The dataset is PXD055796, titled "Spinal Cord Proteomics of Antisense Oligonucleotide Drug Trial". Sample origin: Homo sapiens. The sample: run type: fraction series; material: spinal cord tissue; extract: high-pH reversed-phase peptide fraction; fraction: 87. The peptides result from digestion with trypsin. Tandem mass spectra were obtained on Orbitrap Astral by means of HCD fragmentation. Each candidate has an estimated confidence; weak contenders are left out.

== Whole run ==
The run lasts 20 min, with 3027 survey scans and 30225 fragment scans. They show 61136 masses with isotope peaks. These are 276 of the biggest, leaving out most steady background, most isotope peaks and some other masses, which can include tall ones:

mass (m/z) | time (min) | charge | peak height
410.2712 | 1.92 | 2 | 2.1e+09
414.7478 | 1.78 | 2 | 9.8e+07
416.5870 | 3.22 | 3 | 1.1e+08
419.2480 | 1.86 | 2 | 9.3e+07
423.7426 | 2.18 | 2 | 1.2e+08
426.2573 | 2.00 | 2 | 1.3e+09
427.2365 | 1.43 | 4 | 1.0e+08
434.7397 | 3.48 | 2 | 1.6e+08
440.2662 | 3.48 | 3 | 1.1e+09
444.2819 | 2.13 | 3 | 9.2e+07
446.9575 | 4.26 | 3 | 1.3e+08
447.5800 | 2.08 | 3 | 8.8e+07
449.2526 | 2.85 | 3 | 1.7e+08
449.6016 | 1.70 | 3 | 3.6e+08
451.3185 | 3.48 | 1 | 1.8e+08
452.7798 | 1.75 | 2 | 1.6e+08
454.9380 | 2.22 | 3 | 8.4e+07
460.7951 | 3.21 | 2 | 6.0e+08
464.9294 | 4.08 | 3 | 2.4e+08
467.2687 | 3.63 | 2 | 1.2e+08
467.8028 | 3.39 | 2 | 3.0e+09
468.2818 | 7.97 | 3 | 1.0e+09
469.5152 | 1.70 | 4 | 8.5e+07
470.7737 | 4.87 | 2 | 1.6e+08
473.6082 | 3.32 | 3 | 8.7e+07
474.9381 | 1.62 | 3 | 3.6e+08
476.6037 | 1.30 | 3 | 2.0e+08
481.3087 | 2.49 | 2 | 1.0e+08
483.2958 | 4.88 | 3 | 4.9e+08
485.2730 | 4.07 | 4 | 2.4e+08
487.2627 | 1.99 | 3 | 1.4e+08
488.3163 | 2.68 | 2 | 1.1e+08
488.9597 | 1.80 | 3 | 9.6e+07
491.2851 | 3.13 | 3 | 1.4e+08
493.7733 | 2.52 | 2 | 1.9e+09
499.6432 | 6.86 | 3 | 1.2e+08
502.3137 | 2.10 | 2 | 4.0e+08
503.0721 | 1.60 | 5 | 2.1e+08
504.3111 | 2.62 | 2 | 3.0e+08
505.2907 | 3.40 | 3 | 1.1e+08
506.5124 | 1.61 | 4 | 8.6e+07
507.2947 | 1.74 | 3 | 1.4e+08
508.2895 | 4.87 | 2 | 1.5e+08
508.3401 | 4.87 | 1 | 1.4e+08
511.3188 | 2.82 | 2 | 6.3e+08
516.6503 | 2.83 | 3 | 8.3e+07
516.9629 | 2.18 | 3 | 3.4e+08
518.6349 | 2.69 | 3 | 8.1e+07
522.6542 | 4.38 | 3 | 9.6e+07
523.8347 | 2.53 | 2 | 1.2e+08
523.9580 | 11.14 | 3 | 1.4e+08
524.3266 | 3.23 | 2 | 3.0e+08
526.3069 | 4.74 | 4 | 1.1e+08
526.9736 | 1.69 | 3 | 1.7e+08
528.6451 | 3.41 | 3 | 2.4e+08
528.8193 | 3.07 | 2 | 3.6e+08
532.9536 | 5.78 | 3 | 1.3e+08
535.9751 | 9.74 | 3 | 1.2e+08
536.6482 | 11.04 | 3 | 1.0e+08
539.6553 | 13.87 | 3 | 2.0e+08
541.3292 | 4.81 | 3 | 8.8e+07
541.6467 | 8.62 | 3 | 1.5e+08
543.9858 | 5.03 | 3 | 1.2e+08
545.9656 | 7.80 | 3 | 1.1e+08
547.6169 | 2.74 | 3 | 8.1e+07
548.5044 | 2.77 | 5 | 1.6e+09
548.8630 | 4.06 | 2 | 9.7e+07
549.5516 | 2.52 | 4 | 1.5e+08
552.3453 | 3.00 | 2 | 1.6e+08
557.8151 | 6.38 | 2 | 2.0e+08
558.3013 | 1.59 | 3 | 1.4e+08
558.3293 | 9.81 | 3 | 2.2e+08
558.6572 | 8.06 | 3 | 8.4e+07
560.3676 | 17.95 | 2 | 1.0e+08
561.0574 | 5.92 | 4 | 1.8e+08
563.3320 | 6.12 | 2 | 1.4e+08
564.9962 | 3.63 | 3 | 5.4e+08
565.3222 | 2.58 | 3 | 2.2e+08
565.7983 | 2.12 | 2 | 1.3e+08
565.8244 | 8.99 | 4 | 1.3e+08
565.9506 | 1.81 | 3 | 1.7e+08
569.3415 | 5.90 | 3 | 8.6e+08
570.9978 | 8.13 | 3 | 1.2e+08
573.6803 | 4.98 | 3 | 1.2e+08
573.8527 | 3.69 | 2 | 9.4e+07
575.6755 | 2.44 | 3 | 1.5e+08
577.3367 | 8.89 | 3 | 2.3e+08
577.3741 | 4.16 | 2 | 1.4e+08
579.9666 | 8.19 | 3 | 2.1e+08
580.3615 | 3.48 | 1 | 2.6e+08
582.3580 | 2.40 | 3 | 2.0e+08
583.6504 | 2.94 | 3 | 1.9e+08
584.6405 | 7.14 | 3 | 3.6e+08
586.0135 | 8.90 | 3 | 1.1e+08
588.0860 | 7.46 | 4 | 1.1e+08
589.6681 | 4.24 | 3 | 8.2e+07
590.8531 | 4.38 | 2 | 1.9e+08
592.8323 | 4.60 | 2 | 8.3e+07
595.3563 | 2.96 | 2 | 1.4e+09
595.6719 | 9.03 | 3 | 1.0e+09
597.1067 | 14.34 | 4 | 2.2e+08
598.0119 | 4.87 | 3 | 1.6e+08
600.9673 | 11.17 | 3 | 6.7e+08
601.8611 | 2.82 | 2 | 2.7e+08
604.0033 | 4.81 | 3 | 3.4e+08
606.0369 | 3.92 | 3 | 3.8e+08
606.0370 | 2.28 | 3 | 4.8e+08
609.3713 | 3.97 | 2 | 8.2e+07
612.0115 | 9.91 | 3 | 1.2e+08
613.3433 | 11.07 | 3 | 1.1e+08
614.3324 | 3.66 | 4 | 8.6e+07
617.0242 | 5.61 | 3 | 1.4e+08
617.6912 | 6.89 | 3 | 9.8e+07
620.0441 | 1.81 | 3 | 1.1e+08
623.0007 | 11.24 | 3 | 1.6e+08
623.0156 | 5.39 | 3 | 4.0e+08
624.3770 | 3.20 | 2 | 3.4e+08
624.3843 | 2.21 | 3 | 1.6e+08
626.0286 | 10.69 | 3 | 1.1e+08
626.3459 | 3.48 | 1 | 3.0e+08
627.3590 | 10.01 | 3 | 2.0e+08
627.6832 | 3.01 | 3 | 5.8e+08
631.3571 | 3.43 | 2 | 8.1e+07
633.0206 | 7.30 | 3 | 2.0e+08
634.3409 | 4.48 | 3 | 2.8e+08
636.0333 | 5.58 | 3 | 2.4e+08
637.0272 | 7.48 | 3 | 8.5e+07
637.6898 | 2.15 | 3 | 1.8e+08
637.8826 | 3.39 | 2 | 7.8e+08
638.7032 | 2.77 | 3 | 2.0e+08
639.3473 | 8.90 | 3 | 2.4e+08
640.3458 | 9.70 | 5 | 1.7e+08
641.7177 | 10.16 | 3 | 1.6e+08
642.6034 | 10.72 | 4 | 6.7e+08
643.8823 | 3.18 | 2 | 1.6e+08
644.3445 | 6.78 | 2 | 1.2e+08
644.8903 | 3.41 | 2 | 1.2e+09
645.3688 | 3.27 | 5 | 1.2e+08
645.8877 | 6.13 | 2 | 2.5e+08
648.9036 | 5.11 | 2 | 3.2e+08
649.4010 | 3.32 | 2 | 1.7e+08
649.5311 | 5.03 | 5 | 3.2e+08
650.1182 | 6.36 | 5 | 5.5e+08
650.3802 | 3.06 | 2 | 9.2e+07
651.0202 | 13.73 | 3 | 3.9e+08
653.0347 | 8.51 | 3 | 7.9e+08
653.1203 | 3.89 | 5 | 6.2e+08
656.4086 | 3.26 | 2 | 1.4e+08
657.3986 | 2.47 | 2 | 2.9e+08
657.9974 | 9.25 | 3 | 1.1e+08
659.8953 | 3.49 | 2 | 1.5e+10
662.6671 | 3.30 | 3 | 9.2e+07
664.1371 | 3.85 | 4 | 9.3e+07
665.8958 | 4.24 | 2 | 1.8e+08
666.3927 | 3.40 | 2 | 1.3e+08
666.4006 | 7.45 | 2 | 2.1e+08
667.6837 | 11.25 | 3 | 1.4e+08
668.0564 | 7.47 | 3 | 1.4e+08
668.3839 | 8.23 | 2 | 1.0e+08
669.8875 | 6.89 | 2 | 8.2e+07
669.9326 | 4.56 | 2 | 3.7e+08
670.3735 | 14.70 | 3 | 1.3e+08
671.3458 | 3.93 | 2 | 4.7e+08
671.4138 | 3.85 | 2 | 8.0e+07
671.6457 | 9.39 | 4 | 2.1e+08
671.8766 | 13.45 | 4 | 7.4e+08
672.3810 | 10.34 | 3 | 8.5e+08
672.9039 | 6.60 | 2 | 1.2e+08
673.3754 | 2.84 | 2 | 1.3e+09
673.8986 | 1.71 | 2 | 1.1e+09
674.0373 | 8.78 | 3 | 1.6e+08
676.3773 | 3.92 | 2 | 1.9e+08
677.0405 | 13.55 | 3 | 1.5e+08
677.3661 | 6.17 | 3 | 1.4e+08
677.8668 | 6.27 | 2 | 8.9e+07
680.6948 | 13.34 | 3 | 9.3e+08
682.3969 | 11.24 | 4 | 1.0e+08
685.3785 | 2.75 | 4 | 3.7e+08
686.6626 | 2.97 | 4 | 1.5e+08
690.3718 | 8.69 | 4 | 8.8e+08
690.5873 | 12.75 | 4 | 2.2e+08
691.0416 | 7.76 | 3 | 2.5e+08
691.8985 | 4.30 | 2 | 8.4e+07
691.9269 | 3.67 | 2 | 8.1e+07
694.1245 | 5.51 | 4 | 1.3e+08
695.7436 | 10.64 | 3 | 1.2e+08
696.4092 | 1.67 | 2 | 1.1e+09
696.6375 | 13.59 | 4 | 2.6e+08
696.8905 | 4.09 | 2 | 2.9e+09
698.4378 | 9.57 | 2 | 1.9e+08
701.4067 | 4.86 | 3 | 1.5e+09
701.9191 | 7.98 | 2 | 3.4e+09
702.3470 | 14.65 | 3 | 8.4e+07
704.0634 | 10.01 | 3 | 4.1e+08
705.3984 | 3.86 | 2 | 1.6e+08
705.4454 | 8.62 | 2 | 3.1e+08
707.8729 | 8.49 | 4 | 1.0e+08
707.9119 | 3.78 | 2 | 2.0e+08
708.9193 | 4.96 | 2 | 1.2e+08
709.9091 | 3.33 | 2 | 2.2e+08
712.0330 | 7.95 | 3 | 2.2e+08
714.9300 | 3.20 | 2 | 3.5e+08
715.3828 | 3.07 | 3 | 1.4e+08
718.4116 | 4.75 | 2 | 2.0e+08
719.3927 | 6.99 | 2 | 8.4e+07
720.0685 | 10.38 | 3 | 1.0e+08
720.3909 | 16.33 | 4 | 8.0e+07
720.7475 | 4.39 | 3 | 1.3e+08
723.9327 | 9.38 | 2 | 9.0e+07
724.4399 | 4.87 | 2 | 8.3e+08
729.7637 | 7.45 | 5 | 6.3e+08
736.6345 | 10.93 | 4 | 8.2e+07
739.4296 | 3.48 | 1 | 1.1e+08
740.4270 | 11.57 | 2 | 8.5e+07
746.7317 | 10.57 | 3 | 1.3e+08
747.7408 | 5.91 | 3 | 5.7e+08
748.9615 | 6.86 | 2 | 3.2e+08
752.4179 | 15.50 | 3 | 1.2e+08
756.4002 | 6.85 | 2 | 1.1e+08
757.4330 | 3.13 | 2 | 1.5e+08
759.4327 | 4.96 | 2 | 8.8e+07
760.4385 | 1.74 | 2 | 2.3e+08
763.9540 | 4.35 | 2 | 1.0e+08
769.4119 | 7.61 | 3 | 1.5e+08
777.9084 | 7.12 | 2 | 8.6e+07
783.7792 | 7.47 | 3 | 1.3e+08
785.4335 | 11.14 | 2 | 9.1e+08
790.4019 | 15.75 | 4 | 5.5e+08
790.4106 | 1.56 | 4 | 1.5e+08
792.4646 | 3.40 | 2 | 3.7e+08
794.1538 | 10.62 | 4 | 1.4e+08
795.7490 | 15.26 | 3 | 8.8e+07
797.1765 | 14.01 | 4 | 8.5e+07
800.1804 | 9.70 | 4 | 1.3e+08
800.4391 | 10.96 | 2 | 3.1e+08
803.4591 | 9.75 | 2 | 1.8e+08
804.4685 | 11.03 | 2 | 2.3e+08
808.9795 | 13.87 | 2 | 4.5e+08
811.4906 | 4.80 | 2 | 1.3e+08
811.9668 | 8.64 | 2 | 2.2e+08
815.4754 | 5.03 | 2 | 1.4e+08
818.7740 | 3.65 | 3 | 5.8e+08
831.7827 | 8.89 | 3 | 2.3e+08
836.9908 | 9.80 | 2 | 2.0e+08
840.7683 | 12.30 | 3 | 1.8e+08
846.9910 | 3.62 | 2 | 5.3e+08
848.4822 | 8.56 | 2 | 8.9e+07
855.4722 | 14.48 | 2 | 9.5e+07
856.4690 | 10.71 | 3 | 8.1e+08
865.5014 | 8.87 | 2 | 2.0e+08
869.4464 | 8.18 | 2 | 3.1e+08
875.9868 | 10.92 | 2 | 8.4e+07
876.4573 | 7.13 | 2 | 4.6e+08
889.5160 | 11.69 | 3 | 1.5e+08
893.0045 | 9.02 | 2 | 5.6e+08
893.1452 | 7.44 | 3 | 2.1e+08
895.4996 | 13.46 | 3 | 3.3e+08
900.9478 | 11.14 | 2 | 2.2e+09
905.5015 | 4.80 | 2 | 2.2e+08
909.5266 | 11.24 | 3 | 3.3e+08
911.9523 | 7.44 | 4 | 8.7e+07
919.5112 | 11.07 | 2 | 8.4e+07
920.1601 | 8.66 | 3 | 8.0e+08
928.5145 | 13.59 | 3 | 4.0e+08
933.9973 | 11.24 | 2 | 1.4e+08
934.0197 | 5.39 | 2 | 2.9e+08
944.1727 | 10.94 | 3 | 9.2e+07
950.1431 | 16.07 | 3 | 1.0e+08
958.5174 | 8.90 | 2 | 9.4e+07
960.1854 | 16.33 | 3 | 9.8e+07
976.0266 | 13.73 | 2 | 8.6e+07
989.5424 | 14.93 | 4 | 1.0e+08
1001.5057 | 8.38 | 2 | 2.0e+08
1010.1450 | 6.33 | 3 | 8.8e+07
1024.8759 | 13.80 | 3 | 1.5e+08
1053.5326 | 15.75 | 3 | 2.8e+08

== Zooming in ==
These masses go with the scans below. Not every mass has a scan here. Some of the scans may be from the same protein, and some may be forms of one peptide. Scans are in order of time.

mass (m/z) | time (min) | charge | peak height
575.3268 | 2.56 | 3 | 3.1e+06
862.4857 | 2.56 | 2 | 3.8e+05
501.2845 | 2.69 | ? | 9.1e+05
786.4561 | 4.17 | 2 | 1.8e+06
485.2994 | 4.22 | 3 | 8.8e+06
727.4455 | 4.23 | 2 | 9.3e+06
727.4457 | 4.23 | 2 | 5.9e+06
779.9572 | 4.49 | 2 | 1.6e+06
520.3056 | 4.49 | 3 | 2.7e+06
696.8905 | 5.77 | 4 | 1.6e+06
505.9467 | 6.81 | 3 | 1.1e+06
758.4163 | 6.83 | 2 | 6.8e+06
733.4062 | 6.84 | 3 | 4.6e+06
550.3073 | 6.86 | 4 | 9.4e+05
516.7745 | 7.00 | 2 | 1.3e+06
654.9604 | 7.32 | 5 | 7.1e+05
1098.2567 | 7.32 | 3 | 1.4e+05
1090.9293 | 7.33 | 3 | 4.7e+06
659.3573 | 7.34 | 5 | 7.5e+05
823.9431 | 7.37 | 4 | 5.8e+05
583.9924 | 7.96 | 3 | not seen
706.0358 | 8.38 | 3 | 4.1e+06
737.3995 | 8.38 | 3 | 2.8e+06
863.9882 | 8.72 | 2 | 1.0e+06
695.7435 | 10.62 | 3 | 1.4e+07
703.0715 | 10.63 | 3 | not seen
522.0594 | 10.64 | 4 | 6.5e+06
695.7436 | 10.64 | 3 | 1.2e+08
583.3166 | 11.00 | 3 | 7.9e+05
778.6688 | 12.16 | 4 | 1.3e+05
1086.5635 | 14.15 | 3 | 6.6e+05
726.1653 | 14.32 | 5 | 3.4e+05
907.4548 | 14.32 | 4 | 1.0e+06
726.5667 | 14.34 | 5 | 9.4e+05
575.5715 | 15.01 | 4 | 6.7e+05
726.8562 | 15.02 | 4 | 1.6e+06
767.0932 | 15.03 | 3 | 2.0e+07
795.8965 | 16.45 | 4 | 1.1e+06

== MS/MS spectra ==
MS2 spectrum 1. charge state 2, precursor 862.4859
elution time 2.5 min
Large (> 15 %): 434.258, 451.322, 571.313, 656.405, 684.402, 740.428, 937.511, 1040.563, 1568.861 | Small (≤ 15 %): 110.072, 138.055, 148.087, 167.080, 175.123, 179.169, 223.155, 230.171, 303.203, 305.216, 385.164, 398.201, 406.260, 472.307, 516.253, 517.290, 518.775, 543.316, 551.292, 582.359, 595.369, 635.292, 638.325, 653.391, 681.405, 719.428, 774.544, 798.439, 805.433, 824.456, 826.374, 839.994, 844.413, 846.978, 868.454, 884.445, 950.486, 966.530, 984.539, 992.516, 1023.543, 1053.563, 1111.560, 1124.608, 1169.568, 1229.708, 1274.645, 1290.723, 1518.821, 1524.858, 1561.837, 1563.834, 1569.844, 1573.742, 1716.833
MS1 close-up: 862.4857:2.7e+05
Top hit: [TMTpro]-EHINSVSAMK[TMTpro]
Estimated confidence: 99%
From: Cytoplasmic dynein 1 heavy chain 1 (DYNC1H1, Q14204)
Fragment matches: 110.072 [imm H], 305.216 [cleaved tag], 406.260 [a1], 434.258 [b1], 451.322 [y1], 543.316 [a2], 571.313 [b2], 582.359 [y2], 653.391 [y3], 656.405 [a3], 684.402 [b3], 740.428 [y4], 798.439 [b4], 868.454 [b5-NH3], 966.530 [b6-H2O], 984.539 [b6], 1023.543 [y7-NH3], 1040.563 [y7], 1053.563 [b7-H2O], 1124.608 [b8-H2O], 1290.723 [y9]

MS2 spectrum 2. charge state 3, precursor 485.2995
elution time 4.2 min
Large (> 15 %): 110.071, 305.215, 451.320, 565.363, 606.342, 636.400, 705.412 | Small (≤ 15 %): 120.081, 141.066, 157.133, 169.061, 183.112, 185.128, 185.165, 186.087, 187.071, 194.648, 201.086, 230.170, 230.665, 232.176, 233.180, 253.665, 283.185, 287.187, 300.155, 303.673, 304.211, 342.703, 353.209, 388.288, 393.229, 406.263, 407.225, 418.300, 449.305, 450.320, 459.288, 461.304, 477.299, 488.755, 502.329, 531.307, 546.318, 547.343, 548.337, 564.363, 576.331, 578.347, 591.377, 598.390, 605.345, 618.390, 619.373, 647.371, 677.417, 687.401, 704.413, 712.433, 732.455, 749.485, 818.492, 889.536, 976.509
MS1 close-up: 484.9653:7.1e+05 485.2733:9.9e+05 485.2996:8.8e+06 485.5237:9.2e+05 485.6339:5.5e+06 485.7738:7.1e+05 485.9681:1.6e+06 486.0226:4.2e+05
Top hit: [TMTpro]-TAEVLANK[TMTpro]
Estimated confidence: 99%
From: Cytoplasmic dynein 1 heavy chain 1 (DYNC1H1, Q14204)
Fragment matches: 157.133 [internal LA-CO], 185.128 [internal LA], 186.087 [internal AN], 201.086 [internal AE], 283.185 [y2²⁺], 300.155 [internal AEV], 305.215 [cleaved tag], 406.263 [b1], 449.305 [a2], 451.320 [y1], 459.288 [b2-H2O], 477.299 [b2], 548.337 [y2-NH3], 565.363 [y2], 578.347 [a3], 606.342 [b3], 618.390 [y3-H2O], 619.373 [y3-NH3], 636.400 [y3], 677.417 [a4], 687.401 [b4-H2O], 705.412 [b4], 732.455 [y4-NH3], 749.485 [y4], 818.492 [b5], 889.536 [b6]

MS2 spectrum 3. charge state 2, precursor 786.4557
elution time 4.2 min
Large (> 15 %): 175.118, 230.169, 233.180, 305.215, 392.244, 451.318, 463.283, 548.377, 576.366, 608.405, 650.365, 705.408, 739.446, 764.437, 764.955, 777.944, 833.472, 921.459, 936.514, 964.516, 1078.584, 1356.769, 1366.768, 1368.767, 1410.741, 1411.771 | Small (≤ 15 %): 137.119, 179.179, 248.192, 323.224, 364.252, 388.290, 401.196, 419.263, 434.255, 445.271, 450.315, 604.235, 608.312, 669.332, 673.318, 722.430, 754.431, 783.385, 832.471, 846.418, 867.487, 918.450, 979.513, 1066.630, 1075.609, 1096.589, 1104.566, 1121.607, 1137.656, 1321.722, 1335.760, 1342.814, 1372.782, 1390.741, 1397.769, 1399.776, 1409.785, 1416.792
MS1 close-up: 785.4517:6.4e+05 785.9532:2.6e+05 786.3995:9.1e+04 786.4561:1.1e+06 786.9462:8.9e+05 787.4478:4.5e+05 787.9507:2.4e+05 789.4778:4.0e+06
Top hit: [TMTpro]-SALEQMR[Deamidated]K[TMTpro]
Estimated confidence: 90%
From: Cytoplasmic dynein 1 heavy chain 1 (DYNC1H1, Q14204)
Fragment matches: 305.215 [cleaved tag], 364.252 [a1], 392.244 [b1], 434.255 [y4²⁺], 445.271 [b2-H2O], 451.318 [y1], 463.283 [b2], 548.377 [a3], 576.366 [b3], 608.405 [y2], 705.408 [b4], 722.430 [y3-NH3], 739.446 [y3], 777.944 [parent-NH3²⁺], 833.472 [b5], 867.487 [y4], 936.514 [a6], 964.516 [b6], 979.513 [y5-NH3], 1104.566 [b7-NH3], 1121.607 [b7]

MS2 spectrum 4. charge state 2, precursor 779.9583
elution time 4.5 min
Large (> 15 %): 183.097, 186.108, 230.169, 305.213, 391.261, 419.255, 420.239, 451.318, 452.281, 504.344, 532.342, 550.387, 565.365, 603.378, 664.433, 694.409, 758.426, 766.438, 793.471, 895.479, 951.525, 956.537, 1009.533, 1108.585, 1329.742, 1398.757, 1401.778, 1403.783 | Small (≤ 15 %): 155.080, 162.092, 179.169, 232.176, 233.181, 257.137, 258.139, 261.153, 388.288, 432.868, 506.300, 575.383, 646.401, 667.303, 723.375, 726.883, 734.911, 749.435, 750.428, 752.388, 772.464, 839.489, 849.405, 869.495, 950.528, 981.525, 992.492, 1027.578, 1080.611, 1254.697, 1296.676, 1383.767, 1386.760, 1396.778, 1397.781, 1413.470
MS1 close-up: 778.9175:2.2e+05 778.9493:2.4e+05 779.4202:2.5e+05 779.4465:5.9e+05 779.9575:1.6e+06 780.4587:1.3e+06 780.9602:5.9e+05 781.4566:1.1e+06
Top hit: [TMTpro]-NLAYENVK[TMTpro]
Estimated confidence: 99%
From: Cytoplasmic dynein 1 heavy chain 1 (DYNC1H1, Q14204)
Fragment matches: 305.213 [cleaved tag], 391.261 [a1], 419.255 [b1], 451.318 [y1], 504.344 [a2], 532.342 [b2], 550.387 [y2], 575.383 [a3], 603.378 [b3], 664.433 [y3], 766.438 [b4], 793.471 [y4], 895.479 [b5], 956.537 [y5], 981.525 [a6], 992.492 [b6-NH3], 1009.533 [b6], 1027.578 [y6], 1108.585 [b7]

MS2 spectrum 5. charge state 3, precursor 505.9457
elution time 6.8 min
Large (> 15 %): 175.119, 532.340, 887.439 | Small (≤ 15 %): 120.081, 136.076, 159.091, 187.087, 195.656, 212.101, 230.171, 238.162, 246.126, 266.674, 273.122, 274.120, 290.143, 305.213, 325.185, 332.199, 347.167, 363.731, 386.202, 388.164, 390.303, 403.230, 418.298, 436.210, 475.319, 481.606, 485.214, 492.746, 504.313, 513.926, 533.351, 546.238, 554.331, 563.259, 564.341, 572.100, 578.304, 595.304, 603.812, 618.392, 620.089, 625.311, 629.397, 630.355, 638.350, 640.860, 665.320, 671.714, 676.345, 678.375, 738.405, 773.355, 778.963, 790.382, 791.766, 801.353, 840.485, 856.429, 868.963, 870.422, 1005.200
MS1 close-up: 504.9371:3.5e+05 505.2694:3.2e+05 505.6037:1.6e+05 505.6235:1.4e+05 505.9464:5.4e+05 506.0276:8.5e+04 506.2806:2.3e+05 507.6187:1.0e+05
Top hit: [TMTpro]-IGGPPNIC[Carbamidomethyl]LDR
Estimated confidence: 99%
From: Signal transducer and activator of transcription 3 (STAT3, P40763)
Fragment matches: 175.119 [y1], 212.101 [internal PN], 246.126 [internal IC[Carbamidomethyl]-CO], 273.122 [y2-NH3], 274.120 [internal IC[Carbamidomethyl]], 290.143 [y2], 305.213 [cleaved tag], 325.185 [internal PNI], 386.202 [y3-NH3], 388.164 [internal NIC[Carbamidomethyl]], 390.303 [a1], 403.230 [y3], 418.298 [b1], 475.319 [b2], 485.214 [internal PNIC[Carbamidomethyl]], 492.746 [y8²⁺], 532.340 [b3], 546.238 [y4-NH3], 563.259 [y4], 629.397 [b4], 676.345 [y5], 773.355 [y6-NH3], 790.382 [y6], 840.485 [b6], 870.422 [y7-NH3], 887.439 [y7]

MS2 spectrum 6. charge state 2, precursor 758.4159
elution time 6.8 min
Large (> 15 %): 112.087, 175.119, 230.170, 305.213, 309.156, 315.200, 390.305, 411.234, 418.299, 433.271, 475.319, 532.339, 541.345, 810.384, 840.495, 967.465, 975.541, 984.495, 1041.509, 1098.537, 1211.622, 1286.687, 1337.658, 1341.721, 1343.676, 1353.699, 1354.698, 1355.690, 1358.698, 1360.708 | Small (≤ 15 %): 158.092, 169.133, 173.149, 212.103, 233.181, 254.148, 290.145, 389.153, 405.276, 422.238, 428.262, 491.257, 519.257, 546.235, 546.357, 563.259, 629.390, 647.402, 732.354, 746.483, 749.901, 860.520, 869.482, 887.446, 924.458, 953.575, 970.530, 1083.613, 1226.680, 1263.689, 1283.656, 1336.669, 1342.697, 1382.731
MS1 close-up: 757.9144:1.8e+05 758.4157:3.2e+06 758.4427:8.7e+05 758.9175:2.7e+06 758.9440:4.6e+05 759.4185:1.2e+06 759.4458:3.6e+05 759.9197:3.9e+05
Same neutral mass as scan 5, in a different charge state and at about the same time. Shared peaks include scan 5's b2, b3, b4, b6, y1, y2, y4 and y7.
Top hit: [TMTpro]-IGGPPNIC[Carbamidomethyl]LDR
Estimated confidence: 99%
From: Signal transducer and activator of transcription 3 (STAT3, P40763)
Fragment matches: 112.087 [imm R-NH3], 158.092 [y1-NH3], 175.119 [y1], 212.103 [internal GGP], 290.145 [y2], 305.213 [cleaved tag], 309.156 [internal PPN], 390.305 [a1], 418.299 [b1], 422.238 [internal PPNI], 475.319 [b2], 532.339 [b3], 546.235 [y4-NH3], 563.259 [y4], 629.390 [b4], 749.901 [parent-NH3²⁺], 840.495 [b6], 887.446 [y7], 953.575 [b7], 967.465 [y8-NH3], 984.495 [y8], 1041.509 [y9], 1098.537 [y10], 1226.680 [b9], 1341.721 [b10]

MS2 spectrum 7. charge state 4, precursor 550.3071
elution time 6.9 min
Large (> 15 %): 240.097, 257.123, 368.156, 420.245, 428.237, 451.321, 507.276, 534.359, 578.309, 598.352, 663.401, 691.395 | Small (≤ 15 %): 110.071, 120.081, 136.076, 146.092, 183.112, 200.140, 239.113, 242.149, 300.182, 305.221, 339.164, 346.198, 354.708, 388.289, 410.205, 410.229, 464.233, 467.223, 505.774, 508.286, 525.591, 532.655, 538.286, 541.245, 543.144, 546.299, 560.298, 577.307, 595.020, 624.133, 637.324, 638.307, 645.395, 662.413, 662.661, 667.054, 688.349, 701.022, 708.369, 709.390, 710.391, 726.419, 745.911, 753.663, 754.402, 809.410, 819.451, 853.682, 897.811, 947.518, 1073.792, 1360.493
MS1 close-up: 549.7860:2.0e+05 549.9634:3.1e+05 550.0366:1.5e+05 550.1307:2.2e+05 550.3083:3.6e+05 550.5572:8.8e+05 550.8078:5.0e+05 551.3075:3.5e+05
Top hit: [TMTpro]-DSAIQQQVANLQM[Oxidation]K[TMTpro]
Estimated confidence: 99%
From: Cytoplasmic dynein 1 heavy chain 1 (DYNC1H1, Q14204)
Fragment matches: 242.149 [internal IQ], 257.123 [internal QQ], 420.245 [b1], 451.321 [y1], 507.276 [b2], 534.359 [y2-CH4SO], 560.298 [b3-H2O], 578.309 [b3], 598.352 [y2], 662.413 [y3-CH4SO], 663.401 [a4], 691.395 [b4], 709.390 [y3-NH3], 726.419 [y3], 745.911 [y10-NH3²⁺], 754.402 [y10²⁺], 819.451 [b5], 947.518 [b6]

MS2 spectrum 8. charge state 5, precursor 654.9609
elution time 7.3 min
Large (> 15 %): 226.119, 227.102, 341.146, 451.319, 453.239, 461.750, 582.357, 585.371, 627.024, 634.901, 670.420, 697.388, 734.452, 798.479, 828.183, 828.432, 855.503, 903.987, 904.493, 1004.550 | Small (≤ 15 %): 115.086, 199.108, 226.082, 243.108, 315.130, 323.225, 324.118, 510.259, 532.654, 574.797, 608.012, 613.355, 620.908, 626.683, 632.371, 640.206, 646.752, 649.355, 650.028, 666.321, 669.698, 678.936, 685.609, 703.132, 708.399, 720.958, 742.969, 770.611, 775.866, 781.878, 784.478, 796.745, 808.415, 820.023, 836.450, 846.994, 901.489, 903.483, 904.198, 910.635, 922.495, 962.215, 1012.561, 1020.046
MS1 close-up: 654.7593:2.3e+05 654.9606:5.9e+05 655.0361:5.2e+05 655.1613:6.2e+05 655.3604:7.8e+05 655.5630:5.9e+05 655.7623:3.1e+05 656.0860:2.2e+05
Top hit: [TMTpro]-VLRPQVTAVAQQNQGEVPEPQDMK[TMTpro]
Estimated confidence: 99%
From: Cytoplasmic dynein 1 heavy chain 1 (DYNC1H1, Q14204)
Fragment matches: 199.108 [internal PE-CO], 226.119 [internal PQ], 227.102 [internal PE], 243.108 [internal QN], 315.130 [internal QGE], 341.146 [internal PQD], 451.319 [y1], 453.239 [y5-NH3²⁺], 461.750 [y5²⁺], 574.797 [y7²⁺], 582.357 [y2], 585.371 [b8²⁺], 634.901 [b9²⁺], 670.420 [b10²⁺], 697.388 [y3], 734.452 [b11²⁺], 798.479 [b12²⁺], 808.415 [y4-NH3], 846.994 [b13-NH3²⁺], 855.503 [b13²⁺], 904.493 [y5-H2O], 922.495 [y5], 1012.561 [b16²⁺]

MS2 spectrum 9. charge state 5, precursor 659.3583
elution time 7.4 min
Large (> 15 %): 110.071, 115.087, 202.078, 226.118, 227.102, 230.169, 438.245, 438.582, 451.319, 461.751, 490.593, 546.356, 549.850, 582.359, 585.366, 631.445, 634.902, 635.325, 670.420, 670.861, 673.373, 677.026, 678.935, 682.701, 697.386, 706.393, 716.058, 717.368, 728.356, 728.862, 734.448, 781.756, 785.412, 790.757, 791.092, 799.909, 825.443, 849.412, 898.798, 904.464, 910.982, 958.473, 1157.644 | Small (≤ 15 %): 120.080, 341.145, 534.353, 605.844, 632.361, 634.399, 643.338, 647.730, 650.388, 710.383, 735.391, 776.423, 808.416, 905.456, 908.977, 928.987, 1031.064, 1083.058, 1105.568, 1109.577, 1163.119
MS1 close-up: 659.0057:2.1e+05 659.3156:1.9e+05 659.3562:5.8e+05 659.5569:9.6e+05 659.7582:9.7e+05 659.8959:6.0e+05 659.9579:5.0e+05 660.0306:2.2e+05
Compared with scan 8, the neutral mass is about 21.99 Da heavier. The peaks in common include scan 8's b8²⁺, b9²⁺, b10²⁺, b11²⁺, y1, y2, y3 and y5²⁺.
Top hit: [TMTpro]-VLRPQVTAVAQQNQGEVPEPQDMK[TMTpro] + a sodium ion in place of a proton (+21.982 Da) (site open)
Estimated confidence: 90%
From: Cytoplasmic dynein 1 heavy chain 1 (DYNC1H1, Q14204)
Fragment matches: 341.145 [internal PQD], 451.319 [y1], 461.751 [y5²⁺], 549.850 [b7²⁺], 582.359 [y2], 585.366 [b8²⁺], 634.902 [b9²⁺], 635.325 [y8²⁺], 670.420 [b10²⁺], 697.386 [y3], 728.356 [y10²⁺], 734.448 [b11²⁺], 808.416 [y4-NH3], 825.443 [y4], 849.412 [y12²⁺]

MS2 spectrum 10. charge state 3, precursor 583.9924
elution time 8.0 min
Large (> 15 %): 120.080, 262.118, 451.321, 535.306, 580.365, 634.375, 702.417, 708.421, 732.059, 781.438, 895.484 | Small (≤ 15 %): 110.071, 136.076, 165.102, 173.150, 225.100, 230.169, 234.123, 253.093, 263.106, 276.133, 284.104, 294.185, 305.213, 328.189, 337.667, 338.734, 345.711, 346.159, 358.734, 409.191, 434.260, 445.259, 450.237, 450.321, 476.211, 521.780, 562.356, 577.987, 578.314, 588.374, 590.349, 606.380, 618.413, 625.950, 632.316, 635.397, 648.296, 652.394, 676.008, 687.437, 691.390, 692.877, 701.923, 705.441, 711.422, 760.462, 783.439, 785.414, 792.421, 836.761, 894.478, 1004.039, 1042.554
Top hit: [TMTpro]-ETVFNFQEK[TMTpro]
Estimated confidence: 99%
From: Cytoplasmic dynein 1 heavy chain 1 (DYNC1H1, Q14204)
Fragment matches: 120.080 [imm F], 234.123 [internal FN-CO], 262.118 [internal FN], 276.133 [internal FQ], 305.213 [cleaved tag], 345.711 [y3-H2O²⁺], 409.191 [internal FNF], 434.260 [b1], 451.321 [y1], 535.306 [b2], 562.356 [y2-H2O], 577.987 [parent-H2O³⁺], 578.314 [parent-NH3³⁺], 580.365 [y2], 606.380 [a3], 634.375 [b3], 691.390 [y3-NH3], 708.421 [y3], 781.438 [b4], 895.484 [b5], 1042.554 [b6]

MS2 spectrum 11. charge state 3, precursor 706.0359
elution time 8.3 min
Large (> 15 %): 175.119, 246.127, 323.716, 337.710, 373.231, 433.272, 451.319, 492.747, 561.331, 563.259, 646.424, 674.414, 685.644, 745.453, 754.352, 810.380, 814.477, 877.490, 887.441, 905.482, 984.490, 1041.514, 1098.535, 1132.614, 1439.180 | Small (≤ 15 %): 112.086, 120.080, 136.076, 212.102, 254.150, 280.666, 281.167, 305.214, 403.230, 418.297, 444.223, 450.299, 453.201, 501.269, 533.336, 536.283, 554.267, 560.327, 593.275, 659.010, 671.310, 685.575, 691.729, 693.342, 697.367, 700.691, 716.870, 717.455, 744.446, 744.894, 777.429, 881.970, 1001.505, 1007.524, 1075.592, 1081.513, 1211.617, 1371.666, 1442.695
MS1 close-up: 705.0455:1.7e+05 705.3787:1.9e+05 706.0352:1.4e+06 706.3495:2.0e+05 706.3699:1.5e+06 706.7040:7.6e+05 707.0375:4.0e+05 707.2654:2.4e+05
Against scan 6, this peptide measures about 600.27 Da heavier. Shared peaks include that scan's y1, y4, y7, y8, y9 and y10. Shifted by that mass: that scan's b2 to 1075.592 (b7 here), b3 to 1132.614 (b8 here).
Top hit: [TMTpro]-QQIAC[Carbamidomethyl]IGGPPNIC[Carbamidomethyl]LDR
Estimated confidence: 99%
From: Signal transducer and activator of transcription 3 (STAT3, P40763)
Fragment matches: 112.086 [imm R-NH3], 175.119 [y1], 212.102 [internal PN], 305.214 [cleaved tag], 403.230 [y3], 433.272 [b1], 444.223 [y7²⁺], 492.747 [y8²⁺], 533.336 [a2], 561.331 [b2], 563.259 [y4], 646.424 [a3], 674.414 [b3], 717.455 [a4], 745.453 [b4], 877.490 [a5], 887.441 [y7], 905.482 [b5], 984.490 [y8], 1041.514 [y9], 1075.592 [b7], 1081.513 [y10-NH3], 1098.535 [y10], 1132.614 [b8], 1211.617 [y11], 1442.695 [y13]

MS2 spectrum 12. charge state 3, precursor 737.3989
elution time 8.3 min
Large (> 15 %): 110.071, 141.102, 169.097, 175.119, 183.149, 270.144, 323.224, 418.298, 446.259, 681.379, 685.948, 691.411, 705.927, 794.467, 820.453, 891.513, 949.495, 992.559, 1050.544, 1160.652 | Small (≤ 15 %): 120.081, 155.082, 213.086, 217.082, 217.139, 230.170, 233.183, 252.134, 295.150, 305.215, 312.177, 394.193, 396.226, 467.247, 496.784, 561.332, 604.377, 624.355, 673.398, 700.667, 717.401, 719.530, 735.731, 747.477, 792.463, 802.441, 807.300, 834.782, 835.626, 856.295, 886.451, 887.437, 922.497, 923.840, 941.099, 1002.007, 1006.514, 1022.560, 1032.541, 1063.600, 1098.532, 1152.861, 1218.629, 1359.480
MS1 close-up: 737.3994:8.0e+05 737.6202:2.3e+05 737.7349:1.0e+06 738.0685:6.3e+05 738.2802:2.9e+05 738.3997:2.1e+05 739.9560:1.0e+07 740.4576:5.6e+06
Top hit: [TMTpro]-LWSEETPATPIGQAIHR
Estimated confidence: 99%
From: Cytoplasmic dynein 1 heavy chain 1 (DYNC1H1, Q14204)
Fragment matches: 110.071 [imm H], 141.102 [internal PA-CO], 169.097 [internal PA], 175.119 [y1], 217.082 [internal SE], 252.134 [internal TPA-H2O], 270.144 [internal TPA], 295.150 [y2-NH3], 305.215 [cleaved tag], 312.177 [y2], 396.226 [internal PIGQ], 418.298 [b1], 446.259 [y8²⁺], 496.784 [y9²⁺], 604.377 [b2], 624.355 [y5], 673.398 [b3-H2O], 681.379 [y6], 691.411 [b3], 794.467 [y7], 802.441 [b4-H2O], 820.453 [b4], 891.513 [y8], 949.495 [b5], 992.559 [y9], 1032.541 [b6-H2O], 1050.544 [b6], 1063.600 [y10], 1160.652 [y11], 1218.629 [b8]

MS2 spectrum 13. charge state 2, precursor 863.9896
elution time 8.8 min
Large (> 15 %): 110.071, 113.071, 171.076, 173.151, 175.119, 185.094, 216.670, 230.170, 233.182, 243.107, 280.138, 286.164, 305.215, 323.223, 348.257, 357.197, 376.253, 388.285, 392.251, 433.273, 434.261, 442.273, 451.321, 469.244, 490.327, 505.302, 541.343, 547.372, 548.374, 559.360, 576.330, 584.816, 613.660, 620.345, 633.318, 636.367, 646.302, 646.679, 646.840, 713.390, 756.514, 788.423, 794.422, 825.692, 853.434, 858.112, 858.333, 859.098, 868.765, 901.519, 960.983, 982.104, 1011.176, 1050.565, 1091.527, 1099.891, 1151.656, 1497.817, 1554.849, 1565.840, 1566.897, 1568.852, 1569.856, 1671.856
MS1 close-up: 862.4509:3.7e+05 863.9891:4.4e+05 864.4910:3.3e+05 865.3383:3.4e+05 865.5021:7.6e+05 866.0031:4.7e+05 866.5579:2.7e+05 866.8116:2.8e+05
Top hit: [TMTpro]-EAAHLLNDALSIR
Estimated confidence: 99%
From: Kinesin light chain 4 (KLC4, Q9NSK0)
Fragment matches: 110.071 [imm H], 175.119 [y1], 305.215 [cleaved tag], 434.261 [b1], 505.302 [b2], 541.343 [y5-H2O], 559.360 [y5], 576.330 [b3], 584.816 [b8²⁺], 620.345 [b9²⁺], 713.390 [b4], 788.423 [y7], 901.519 [y8], 1151.656 [y10]

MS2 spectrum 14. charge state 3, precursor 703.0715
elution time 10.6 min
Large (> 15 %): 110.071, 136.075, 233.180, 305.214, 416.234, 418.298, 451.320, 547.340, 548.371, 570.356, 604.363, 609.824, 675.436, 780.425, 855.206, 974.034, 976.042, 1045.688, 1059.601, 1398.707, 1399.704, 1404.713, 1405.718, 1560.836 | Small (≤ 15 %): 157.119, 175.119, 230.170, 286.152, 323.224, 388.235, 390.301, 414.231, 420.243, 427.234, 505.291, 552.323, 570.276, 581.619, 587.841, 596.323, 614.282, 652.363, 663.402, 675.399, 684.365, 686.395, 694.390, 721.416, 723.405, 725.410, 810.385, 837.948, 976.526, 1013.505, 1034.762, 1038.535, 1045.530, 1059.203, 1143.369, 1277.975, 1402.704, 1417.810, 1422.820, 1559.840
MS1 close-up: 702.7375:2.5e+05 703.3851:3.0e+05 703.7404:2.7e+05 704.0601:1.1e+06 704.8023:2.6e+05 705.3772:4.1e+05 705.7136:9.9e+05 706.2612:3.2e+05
Top hit: [TMTpro]-LEGVEGVAHIIDPK[TMTpro] plus a sodium ion in place of a proton (+21.982 Da), site not determined
Estimated confidence: 90%
From: Cytoplasmic dynein 1 heavy chain 1 (DYNC1H1, Q14204)
Fragment matches: 110.071 [imm H], 305.214 [cleaved tag], 390.301 [a1], 418.298 [b1], 451.320 [y1], 547.340 [b2], 548.371 [y2], 604.363 [b3], 780.425 [b12²⁺], 1059.601 [b8], 1422.820 [b11], 1559.840 [b12]

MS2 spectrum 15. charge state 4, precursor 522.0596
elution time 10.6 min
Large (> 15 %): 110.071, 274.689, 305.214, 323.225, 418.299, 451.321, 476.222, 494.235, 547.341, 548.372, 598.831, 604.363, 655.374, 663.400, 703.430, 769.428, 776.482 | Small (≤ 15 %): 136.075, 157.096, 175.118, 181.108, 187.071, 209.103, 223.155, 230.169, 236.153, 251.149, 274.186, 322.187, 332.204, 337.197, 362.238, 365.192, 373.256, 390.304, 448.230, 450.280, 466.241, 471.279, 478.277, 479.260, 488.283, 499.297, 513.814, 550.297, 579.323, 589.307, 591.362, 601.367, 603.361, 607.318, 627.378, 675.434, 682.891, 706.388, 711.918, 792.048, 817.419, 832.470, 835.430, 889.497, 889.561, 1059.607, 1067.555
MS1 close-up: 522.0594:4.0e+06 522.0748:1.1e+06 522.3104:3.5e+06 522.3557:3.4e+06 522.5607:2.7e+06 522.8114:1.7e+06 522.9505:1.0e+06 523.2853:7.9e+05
Against scan 14, the neutral mass is about 21.98 Da lighter. Recurring here: scan 14's b1, b2, b3, b8, y1 and y2. Shifted by that mass, divided by the ion's charge: that scan's b12²⁺ to 769.428.
Top hit: [TMTpro]-LEGVEGVAHIIDPK[TMTpro]
Estimated confidence: 99%
From: Cytoplasmic dynein 1 heavy chain 1 (DYNC1H1, Q14204)
Fragment matches: 110.071 [imm H], 157.096 [internal GV], 181.108 [internal AH-CO], 187.071 [internal EG], 209.103 [internal AH], 223.155 [internal HI-CO], 251.149 [internal HI], 274.689 [y2²⁺], 305.214 [cleaved tag], 322.187 [internal AHI], 332.204 [y3²⁺], 365.192 [internal GVAH], 390.304 [a1], 418.299 [b1], 451.321 [y1], 479.260 [internal HIID], 513.814 [y6²⁺], 547.341 [b2], 548.372 [y2], 598.831 [b9²⁺], 604.363 [b3], 627.378 [y9²⁺], 655.374 [b10²⁺], 663.400 [y3], 675.434 [a4], 682.891 [y10-H2O²⁺], 703.430 [b4], 711.918 [b11²⁺], 769.428 [b12²⁺], 776.482 [y4], 832.470 [b5], 889.497 [b6], 889.561 [y5], 1059.607 [b8]

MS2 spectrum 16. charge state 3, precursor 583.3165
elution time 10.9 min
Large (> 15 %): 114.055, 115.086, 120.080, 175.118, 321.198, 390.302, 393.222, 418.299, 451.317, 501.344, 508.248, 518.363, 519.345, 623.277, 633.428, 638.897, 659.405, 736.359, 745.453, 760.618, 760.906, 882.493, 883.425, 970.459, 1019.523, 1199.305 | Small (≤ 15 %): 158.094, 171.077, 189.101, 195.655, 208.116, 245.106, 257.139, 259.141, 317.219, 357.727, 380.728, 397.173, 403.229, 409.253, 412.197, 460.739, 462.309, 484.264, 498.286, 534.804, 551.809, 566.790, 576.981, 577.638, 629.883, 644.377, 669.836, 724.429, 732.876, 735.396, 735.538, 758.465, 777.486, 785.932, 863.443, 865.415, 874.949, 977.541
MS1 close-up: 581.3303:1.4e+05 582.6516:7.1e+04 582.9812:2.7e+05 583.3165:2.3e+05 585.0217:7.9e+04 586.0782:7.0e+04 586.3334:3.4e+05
Top hit: [TMTpro]-ITRTSFLDDAFR via the M+2 peak
Estimated confidence: 90%
From: Cytoplasmic dynein 1 heavy chain 1 (DYNC1H1, Q14204)
Fragment matches: 120.080 [imm F], 158.094 [y1-NH3], 175.118 [y1], 390.302 [a1], 393.222 [y3], 418.299 [b1], 508.248 [y4], 519.345 [b2], 576.981 [parent-NH3³⁺], 623.277 [y5], 736.359 [y6], 865.415 [y7-H2O], 883.425 [y7], 970.459 [y8]

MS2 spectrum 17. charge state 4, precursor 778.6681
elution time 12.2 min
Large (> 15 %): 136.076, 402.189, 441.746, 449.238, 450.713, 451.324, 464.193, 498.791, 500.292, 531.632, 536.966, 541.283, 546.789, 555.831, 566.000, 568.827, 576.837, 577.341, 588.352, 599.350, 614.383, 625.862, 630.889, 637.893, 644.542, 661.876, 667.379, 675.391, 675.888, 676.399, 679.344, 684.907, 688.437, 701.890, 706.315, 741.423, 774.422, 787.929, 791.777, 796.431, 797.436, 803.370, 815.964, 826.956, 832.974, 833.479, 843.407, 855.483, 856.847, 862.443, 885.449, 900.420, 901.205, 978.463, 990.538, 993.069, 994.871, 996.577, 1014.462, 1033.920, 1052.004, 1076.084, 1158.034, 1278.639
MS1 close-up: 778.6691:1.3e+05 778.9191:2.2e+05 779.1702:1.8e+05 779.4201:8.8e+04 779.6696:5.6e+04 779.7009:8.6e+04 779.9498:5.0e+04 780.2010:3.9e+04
Top hit: [TMTpro]-NVVHELR[Deamidated]ITNQVIYLNPPIEEC[Carbamidomethyl]R
Estimated confidence: 35%
From: Cytoplasmic dynein 1 heavy chain 1 (DYNC1H1, Q14204), if the peptide is right
Fragment matches: 136.076 [imm Y], 402.189 [y6²⁺], 450.713 [y7²⁺], 464.193 [y3], 498.791 [b6²⁺], 568.827 [b7-NH3²⁺], 577.341 [b7²⁺], 675.391 [b9-H2O²⁺], 675.888 [b9-NH3²⁺], 706.315 [y5], 741.423 [b10²⁺], 774.422 [parent-NH3⁴⁺], 803.370 [y6], 900.420 [y7], 993.069 [b14²⁺], 996.577 [b6], 1014.462 [y8]

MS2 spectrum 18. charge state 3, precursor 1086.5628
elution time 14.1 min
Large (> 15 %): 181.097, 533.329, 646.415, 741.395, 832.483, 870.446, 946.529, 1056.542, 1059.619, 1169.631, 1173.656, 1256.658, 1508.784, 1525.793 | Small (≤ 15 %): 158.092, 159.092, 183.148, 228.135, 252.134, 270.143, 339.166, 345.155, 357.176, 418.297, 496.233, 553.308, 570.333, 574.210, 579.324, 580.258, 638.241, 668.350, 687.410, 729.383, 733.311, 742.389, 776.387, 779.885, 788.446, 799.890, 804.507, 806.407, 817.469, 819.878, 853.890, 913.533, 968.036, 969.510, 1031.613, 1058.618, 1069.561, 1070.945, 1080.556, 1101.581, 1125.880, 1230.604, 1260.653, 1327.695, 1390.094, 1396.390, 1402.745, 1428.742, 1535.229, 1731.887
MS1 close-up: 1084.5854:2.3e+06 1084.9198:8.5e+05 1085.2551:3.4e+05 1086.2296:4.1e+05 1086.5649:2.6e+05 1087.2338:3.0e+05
Top hit: [TMTpro]-LDLWNLNNDTEVPTASISVEGNPALNR via the M+1 peak
Estimated confidence: 90%
Fragment matches: 158.092 [y1-NH3], 159.092 [imm W], 228.135 [internal NL], 252.134 [internal PTA-H2O], 270.143 [internal PTA], 357.176 [internal PTAS], 418.297 [b1], 533.329 [b2], 553.308 [y5-NH3], 570.333 [y5], 646.415 [b3], 741.395 [y7], 832.483 [b4], 870.446 [y8], 946.529 [b5], 969.510 [y9], 1031.613 [a6], 1056.542 [y10], 1059.619 [b6], 1080.556 [parent-NH3³⁺], 1169.631 [y11], 1173.656 [b7], 1256.658 [y12], 1327.695 [y13], 1402.745 [b9], 1428.742 [y14], 1508.784 [y15-NH3], 1525.793 [y15], 1731.887 [b12]

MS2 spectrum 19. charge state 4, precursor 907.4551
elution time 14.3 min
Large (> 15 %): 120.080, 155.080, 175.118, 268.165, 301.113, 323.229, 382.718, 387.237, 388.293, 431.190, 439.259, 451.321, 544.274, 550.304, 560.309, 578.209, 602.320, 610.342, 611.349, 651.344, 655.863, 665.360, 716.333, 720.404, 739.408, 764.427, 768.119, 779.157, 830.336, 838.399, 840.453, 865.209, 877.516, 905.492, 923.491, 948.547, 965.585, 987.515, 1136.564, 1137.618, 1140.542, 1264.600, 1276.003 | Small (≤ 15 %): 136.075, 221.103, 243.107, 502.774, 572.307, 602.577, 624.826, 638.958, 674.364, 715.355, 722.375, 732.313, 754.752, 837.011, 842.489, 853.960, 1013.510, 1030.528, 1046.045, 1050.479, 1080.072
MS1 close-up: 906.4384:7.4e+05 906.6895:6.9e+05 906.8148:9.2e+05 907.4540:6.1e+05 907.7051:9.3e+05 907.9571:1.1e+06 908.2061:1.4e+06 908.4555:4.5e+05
Top hit: [TMTpro]-MNTLLANGEVPGLFEGDEYATLM[Oxidation]TQC[Carbamidomethyl]K[TMTpro]
Estimated confidence: 90%
From: Cytoplasmic dynein 1 heavy chain 1 (DYNC1H1, Q14204)
Fragment matches: 120.080 [imm F], 136.075 [imm Y], 243.107 [internal ANG], 268.165 [internal PGL], 301.113 [internal NGE], 451.321 [y1], 544.274 [internal PGLFE], 611.349 [y2], 651.344 [b3], 722.375 [y3-NH3], 739.408 [y3], 764.427 [b4], 840.453 [y4], 877.516 [b5], 923.491 [y5-CH4SO], 948.547 [b6], 1137.618 [y7-CH4SO], 1140.542 [y17²⁺]

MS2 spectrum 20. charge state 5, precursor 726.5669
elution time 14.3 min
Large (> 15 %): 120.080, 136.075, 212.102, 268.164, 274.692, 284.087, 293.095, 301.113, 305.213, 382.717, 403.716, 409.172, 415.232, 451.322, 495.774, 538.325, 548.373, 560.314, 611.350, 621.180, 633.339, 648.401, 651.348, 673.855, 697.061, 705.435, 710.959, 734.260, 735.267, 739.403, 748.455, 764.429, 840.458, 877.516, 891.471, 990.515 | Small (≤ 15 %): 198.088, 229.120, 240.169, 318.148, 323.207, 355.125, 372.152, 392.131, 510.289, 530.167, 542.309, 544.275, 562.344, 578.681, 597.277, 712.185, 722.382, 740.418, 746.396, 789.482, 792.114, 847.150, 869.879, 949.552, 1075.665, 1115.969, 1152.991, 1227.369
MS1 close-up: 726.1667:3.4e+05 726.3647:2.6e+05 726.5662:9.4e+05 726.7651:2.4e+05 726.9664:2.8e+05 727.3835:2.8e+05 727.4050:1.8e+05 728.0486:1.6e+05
Top hit: [TMTpro]-MNTLLANGEVP[Oxidation]GLFEGDEYATLMTQC[Carbamidomethyl]K[TMTpro] via the M+2 peak
Estimated confidence: 65%
Alternatives: [TMTpro]-MNTLLANGEVPGLFEGDEYATLM[Oxidation]TQC[Carbamidomethyl]K[TMTpro] via the M+2 peak (confidence 25%)
These differ only in where the modification sits.
From: Cytoplasmic dynein 1 heavy chain 1 (DYNC1H1, Q14204)
Fragment matches for the first candidate: 120.080 [imm F], 136.075 [imm Y], 301.113 [internal NGE], 305.213 [cleaved tag], 372.152 [internal ANGE], 451.322 [y1], 611.350 [y2], 633.339 [b3-H2O], 651.348 [b3], 722.382 [y3-NH3], 739.403 [y3], 764.429 [b4], 840.458 [y4], 877.516 [b5]

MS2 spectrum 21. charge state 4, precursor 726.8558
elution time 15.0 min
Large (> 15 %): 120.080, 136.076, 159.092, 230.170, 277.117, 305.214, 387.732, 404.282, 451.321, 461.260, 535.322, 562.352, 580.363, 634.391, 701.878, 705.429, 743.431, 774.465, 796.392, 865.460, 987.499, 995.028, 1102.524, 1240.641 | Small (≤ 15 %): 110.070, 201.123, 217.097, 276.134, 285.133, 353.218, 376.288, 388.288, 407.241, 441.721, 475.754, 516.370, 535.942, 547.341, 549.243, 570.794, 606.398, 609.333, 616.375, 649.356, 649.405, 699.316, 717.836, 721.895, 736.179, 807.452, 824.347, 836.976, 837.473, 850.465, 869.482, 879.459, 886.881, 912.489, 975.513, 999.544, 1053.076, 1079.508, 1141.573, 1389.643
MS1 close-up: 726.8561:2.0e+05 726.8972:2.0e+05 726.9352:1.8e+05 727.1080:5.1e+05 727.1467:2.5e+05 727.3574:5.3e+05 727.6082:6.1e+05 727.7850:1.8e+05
Top hit: [TMTpro]-VMVAC[Carbamidomethyl]FEVFQTWDDEYEK[TMTpro]
Estimated confidence: 99%
From: Cytoplasmic dynein 1 heavy chain 1 (DYNC1H1, Q14204)
Fragment matches: 120.080 [imm F], 136.076 [imm Y], 159.092 [imm W], 276.134 [internal FQ], 277.117 [internal FE], 305.214 [cleaved tag], 376.288 [a1], 404.282 [b1], 451.321 [y1], 535.322 [b2], 562.352 [y2-H2O], 580.363 [y2], 606.398 [a3], 634.391 [b3], 705.429 [b4], 743.431 [y3], 865.460 [b5], 987.499 [y5], 1102.524 [y6], 1141.573 [b7], 1240.641 [b8], 1389.643 [y8]

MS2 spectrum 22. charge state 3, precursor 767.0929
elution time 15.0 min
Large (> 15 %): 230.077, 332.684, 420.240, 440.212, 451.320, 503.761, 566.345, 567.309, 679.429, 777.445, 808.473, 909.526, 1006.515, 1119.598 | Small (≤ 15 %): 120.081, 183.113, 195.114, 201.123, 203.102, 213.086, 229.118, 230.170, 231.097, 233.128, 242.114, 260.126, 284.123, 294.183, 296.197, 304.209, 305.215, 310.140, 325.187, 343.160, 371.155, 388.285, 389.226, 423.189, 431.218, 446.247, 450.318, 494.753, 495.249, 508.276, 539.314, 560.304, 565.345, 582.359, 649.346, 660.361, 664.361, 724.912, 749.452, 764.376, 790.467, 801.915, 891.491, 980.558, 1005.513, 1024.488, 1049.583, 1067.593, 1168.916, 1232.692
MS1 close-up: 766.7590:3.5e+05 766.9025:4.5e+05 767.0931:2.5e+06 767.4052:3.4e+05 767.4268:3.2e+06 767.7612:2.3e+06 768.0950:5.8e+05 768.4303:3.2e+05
Top hit: [TMTpro]-DFPLNDLLSATELDK[TMTpro]
Estimated confidence: 99%
From: Cytoplasmic dynein 1 heavy chain 1 (DYNC1H1, Q14204)
Fragment matches: 120.081 [imm F], 183.113 [internal LS-H2O], 201.123 [internal LS], 203.102 [internal TE-CO], 213.086 [internal TE-H2O], 229.118 [internal DL], 230.077 [internal ND], 231.097 [internal TE], 305.215 [cleaved tag], 325.187 [internal PLN], 343.160 [internal LND], 420.240 [b1], 440.212 [internal PLND], 451.320 [y1], 539.314 [a2], 566.345 [y2], 567.309 [b2], 664.361 [b3], 679.429 [y3], 749.452 [a4], 777.445 [b4], 790.467 [y4-H2O], 808.473 [y4], 891.491 [b5], 909.526 [y5], 980.558 [y6], 1006.515 [b6], 1049.583 [y7-H2O], 1067.593 [y7], 1119.598 [b7], 1232.692 [b8]

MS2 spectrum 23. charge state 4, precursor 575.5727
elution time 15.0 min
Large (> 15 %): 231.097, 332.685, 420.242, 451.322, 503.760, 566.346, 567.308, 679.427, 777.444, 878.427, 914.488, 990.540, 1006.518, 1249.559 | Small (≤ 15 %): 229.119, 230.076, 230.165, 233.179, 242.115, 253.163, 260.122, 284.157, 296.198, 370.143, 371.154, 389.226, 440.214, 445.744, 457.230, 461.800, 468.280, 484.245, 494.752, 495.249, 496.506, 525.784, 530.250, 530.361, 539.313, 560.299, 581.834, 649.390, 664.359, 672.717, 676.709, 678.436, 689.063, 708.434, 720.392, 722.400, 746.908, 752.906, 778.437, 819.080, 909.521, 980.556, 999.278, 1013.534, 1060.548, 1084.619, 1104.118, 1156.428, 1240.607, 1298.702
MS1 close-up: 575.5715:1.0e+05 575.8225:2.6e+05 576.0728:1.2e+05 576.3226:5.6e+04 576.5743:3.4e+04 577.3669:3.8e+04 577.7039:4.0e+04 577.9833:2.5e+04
The same neutral mass as scan 22, in a different charge state and at about the same time. The peaks in common include scan 22's b3, b4, b6, y1, y2, y3, y5 and y6.
Top hit: [TMTpro]-DFPLNDLLSATELDK[TMTpro]
Estimated confidence: 99%
From: Cytoplasmic dynein 1 heavy chain 1 (DYNC1H1, Q14204)
Fragment matches: 229.119 [internal DL], 230.076 [internal ND], 231.097 [internal TE], 242.115 [internal SAT-H2O], 260.122 [internal SAT], 420.242 [b1], 440.214 [internal PLND], 451.322 [y1], 525.784 [y7-NH3²⁺], 539.313 [a2], 566.346 [y2], 567.308 [b2], 581.834 [y8-H2O²⁺], 664.359 [b3], 679.427 [y3], 752.906 [y11-H2O²⁺], 777.444 [b4], 909.521 [y5], 980.556 [y6], 1006.518 [b6]

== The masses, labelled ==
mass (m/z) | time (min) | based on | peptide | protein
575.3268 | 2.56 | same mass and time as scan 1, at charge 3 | [TMTpro]-EHINSVSAMK[TMTpro] | DYNC1H1
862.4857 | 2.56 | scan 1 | [TMTpro]-EHINSVSAMK[TMTpro] | DYNC1H1
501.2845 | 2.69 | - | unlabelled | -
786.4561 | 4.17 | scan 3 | [TMTpro]-SALEQMR[Deamidated]K[TMTpro] | DYNC1H1
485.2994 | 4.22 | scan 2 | [TMTpro]-TAEVLANK[TMTpro] | DYNC1H1
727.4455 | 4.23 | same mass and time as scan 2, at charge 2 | [TMTpro]-TAEVLANK[TMTpro] | DYNC1H1
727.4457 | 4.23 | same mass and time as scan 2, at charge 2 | [TMTpro]-TAEVLANK[TMTpro] | DYNC1H1
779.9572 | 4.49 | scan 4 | [TMTpro]-NLAYENVK[TMTpro] | DYNC1H1
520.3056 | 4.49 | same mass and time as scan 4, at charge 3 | [TMTpro]-NLAYENVK[TMTpro] | DYNC1H1
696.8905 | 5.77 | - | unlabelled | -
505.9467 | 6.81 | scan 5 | [TMTpro]-IGGPPNIC[Carbamidomethyl]LDR | STAT3
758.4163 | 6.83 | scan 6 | [TMTpro]-IGGPPNIC[Carbamidomethyl]LDR | STAT3
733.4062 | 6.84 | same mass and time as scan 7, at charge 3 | [TMTpro]-DSAIQQQVANLQM[Oxidation]K[TMTpro] | DYNC1H1
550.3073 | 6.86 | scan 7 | [TMTpro]-DSAIQQQVANLQM[Oxidation]K[TMTpro] | DYNC1H1
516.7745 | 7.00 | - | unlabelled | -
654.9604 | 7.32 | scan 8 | [TMTpro]-VLRPQVTAVAQQNQGEVPEPQDMK[TMTpro] | DYNC1H1
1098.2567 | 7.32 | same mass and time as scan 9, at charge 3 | [TMTpro]-VLRPQVTAVAQQNQGEVPEPQDMK[TMTpro] with a sodium ion in place of a proton (+21.982 Da); the site is not settled | DYNC1H1
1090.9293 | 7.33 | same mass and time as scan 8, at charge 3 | [TMTpro]-VLRPQVTAVAQQNQGEVPEPQDMK[TMTpro] | DYNC1H1
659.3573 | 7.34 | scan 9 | [TMTpro]-VLRPQVTAVAQQNQGEVPEPQDMK[TMTpro] and a sodium ion in place of a proton (+21.982 Da), position not fixed by the fragments | DYNC1H1
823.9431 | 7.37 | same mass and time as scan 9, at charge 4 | [TMTpro]-VLRPQVTAVAQQNQGEVPEPQDMK[TMTpro], carrying a sodium ion in place of a proton (+21.982 Da) at an undetermined site | DYNC1H1
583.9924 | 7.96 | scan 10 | [TMTpro]-ETVFNFQEK[TMTpro] | DYNC1H1
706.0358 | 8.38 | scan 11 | [TMTpro]-QQIAC[Carbamidomethyl]IGGPPNIC[Carbamidomethyl]LDR | STAT3
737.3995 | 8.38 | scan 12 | [TMTpro]-LWSEETPATPIGQAIHR | DYNC1H1
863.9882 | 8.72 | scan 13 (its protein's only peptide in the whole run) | [TMTpro]-EAAHLLNDALSIR | KLC4 (rests on one peptide)
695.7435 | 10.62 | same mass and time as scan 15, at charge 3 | [TMTpro]-LEGVEGVAHIIDPK[TMTpro] | DYNC1H1
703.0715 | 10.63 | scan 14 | [TMTpro]-LEGVEGVAHIIDPK[TMTpro] and a sodium ion in place of a proton (+21.982 Da), position not fixed by the fragments | DYNC1H1
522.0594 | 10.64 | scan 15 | [TMTpro]-LEGVEGVAHIIDPK[TMTpro] | DYNC1H1
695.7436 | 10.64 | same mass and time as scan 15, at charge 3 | [TMTpro]-LEGVEGVAHIIDPK[TMTpro] | DYNC1H1
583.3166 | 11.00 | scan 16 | [TMTpro]-ITRTSFLDDAFR via the M+2 peak | DYNC1H1
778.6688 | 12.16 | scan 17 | [TMTpro]-NVVHELR[Deamidated]ITNQVIYLNPPIEEC[Carbamidomethyl]R (only a guess) | DYNC1H1, if the peptide is right
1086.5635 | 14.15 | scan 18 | [TMTpro]-LDLWNLNNDTEVPTASISVEGNPALNR via the M+1 peak | -
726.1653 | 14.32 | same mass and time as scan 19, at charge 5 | [TMTpro]-MNTLLANGEVPGLFEGDEYATLM[Oxidation]TQC[Carbamidomethyl]K[TMTpro] | DYNC1H1
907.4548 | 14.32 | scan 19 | [TMTpro]-MNTLLANGEVPGLFEGDEYATLM[Oxidation]TQC[Carbamidomethyl]K[TMTpro] | DYNC1H1
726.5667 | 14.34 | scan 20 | [TMTpro]-MNTLLANGEVP[Oxidation]GLFEGDEYATLMTQC[Carbamidomethyl]K[TMTpro] via the M+2 peak (site uncertain) | DYNC1H1
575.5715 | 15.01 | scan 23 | [TMTpro]-DFPLNDLLSATELDK[TMTpro] | DYNC1H1
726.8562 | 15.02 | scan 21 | [TMTpro]-VMVAC[Carbamidomethyl]FEVFQTWDDEYEK[TMTpro] | DYNC1H1
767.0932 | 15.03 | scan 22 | [TMTpro]-DFPLNDLLSATELDK[TMTpro] | DYNC1H1
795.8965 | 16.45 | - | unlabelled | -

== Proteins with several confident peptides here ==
- Scans 1, 2, 3, 4, 7, 8, 9, 10, 12, 14, 15, 16, 19, 20, 21, 22 and 23: 13 peptides of Cytoplasmic dynein 1 heavy chain 1 (DYNC1H1, Q14204). These scans cover residues 60-67, 338-352, 412-429, 483-506, 524-531, 838-846, 1229-1242, 1499-1508, 2061-2068, 2244-2257, 3008-3034, 3609-3620 and 3973-3989 of its 4646 residues. Scan 17 may belong here too.
- Scans 5, 6 and 11: 2 peptides of Signal transducer and activator of transcription 3 (STAT3, P40763). These scans cover residues 247-262 of its 770 residues.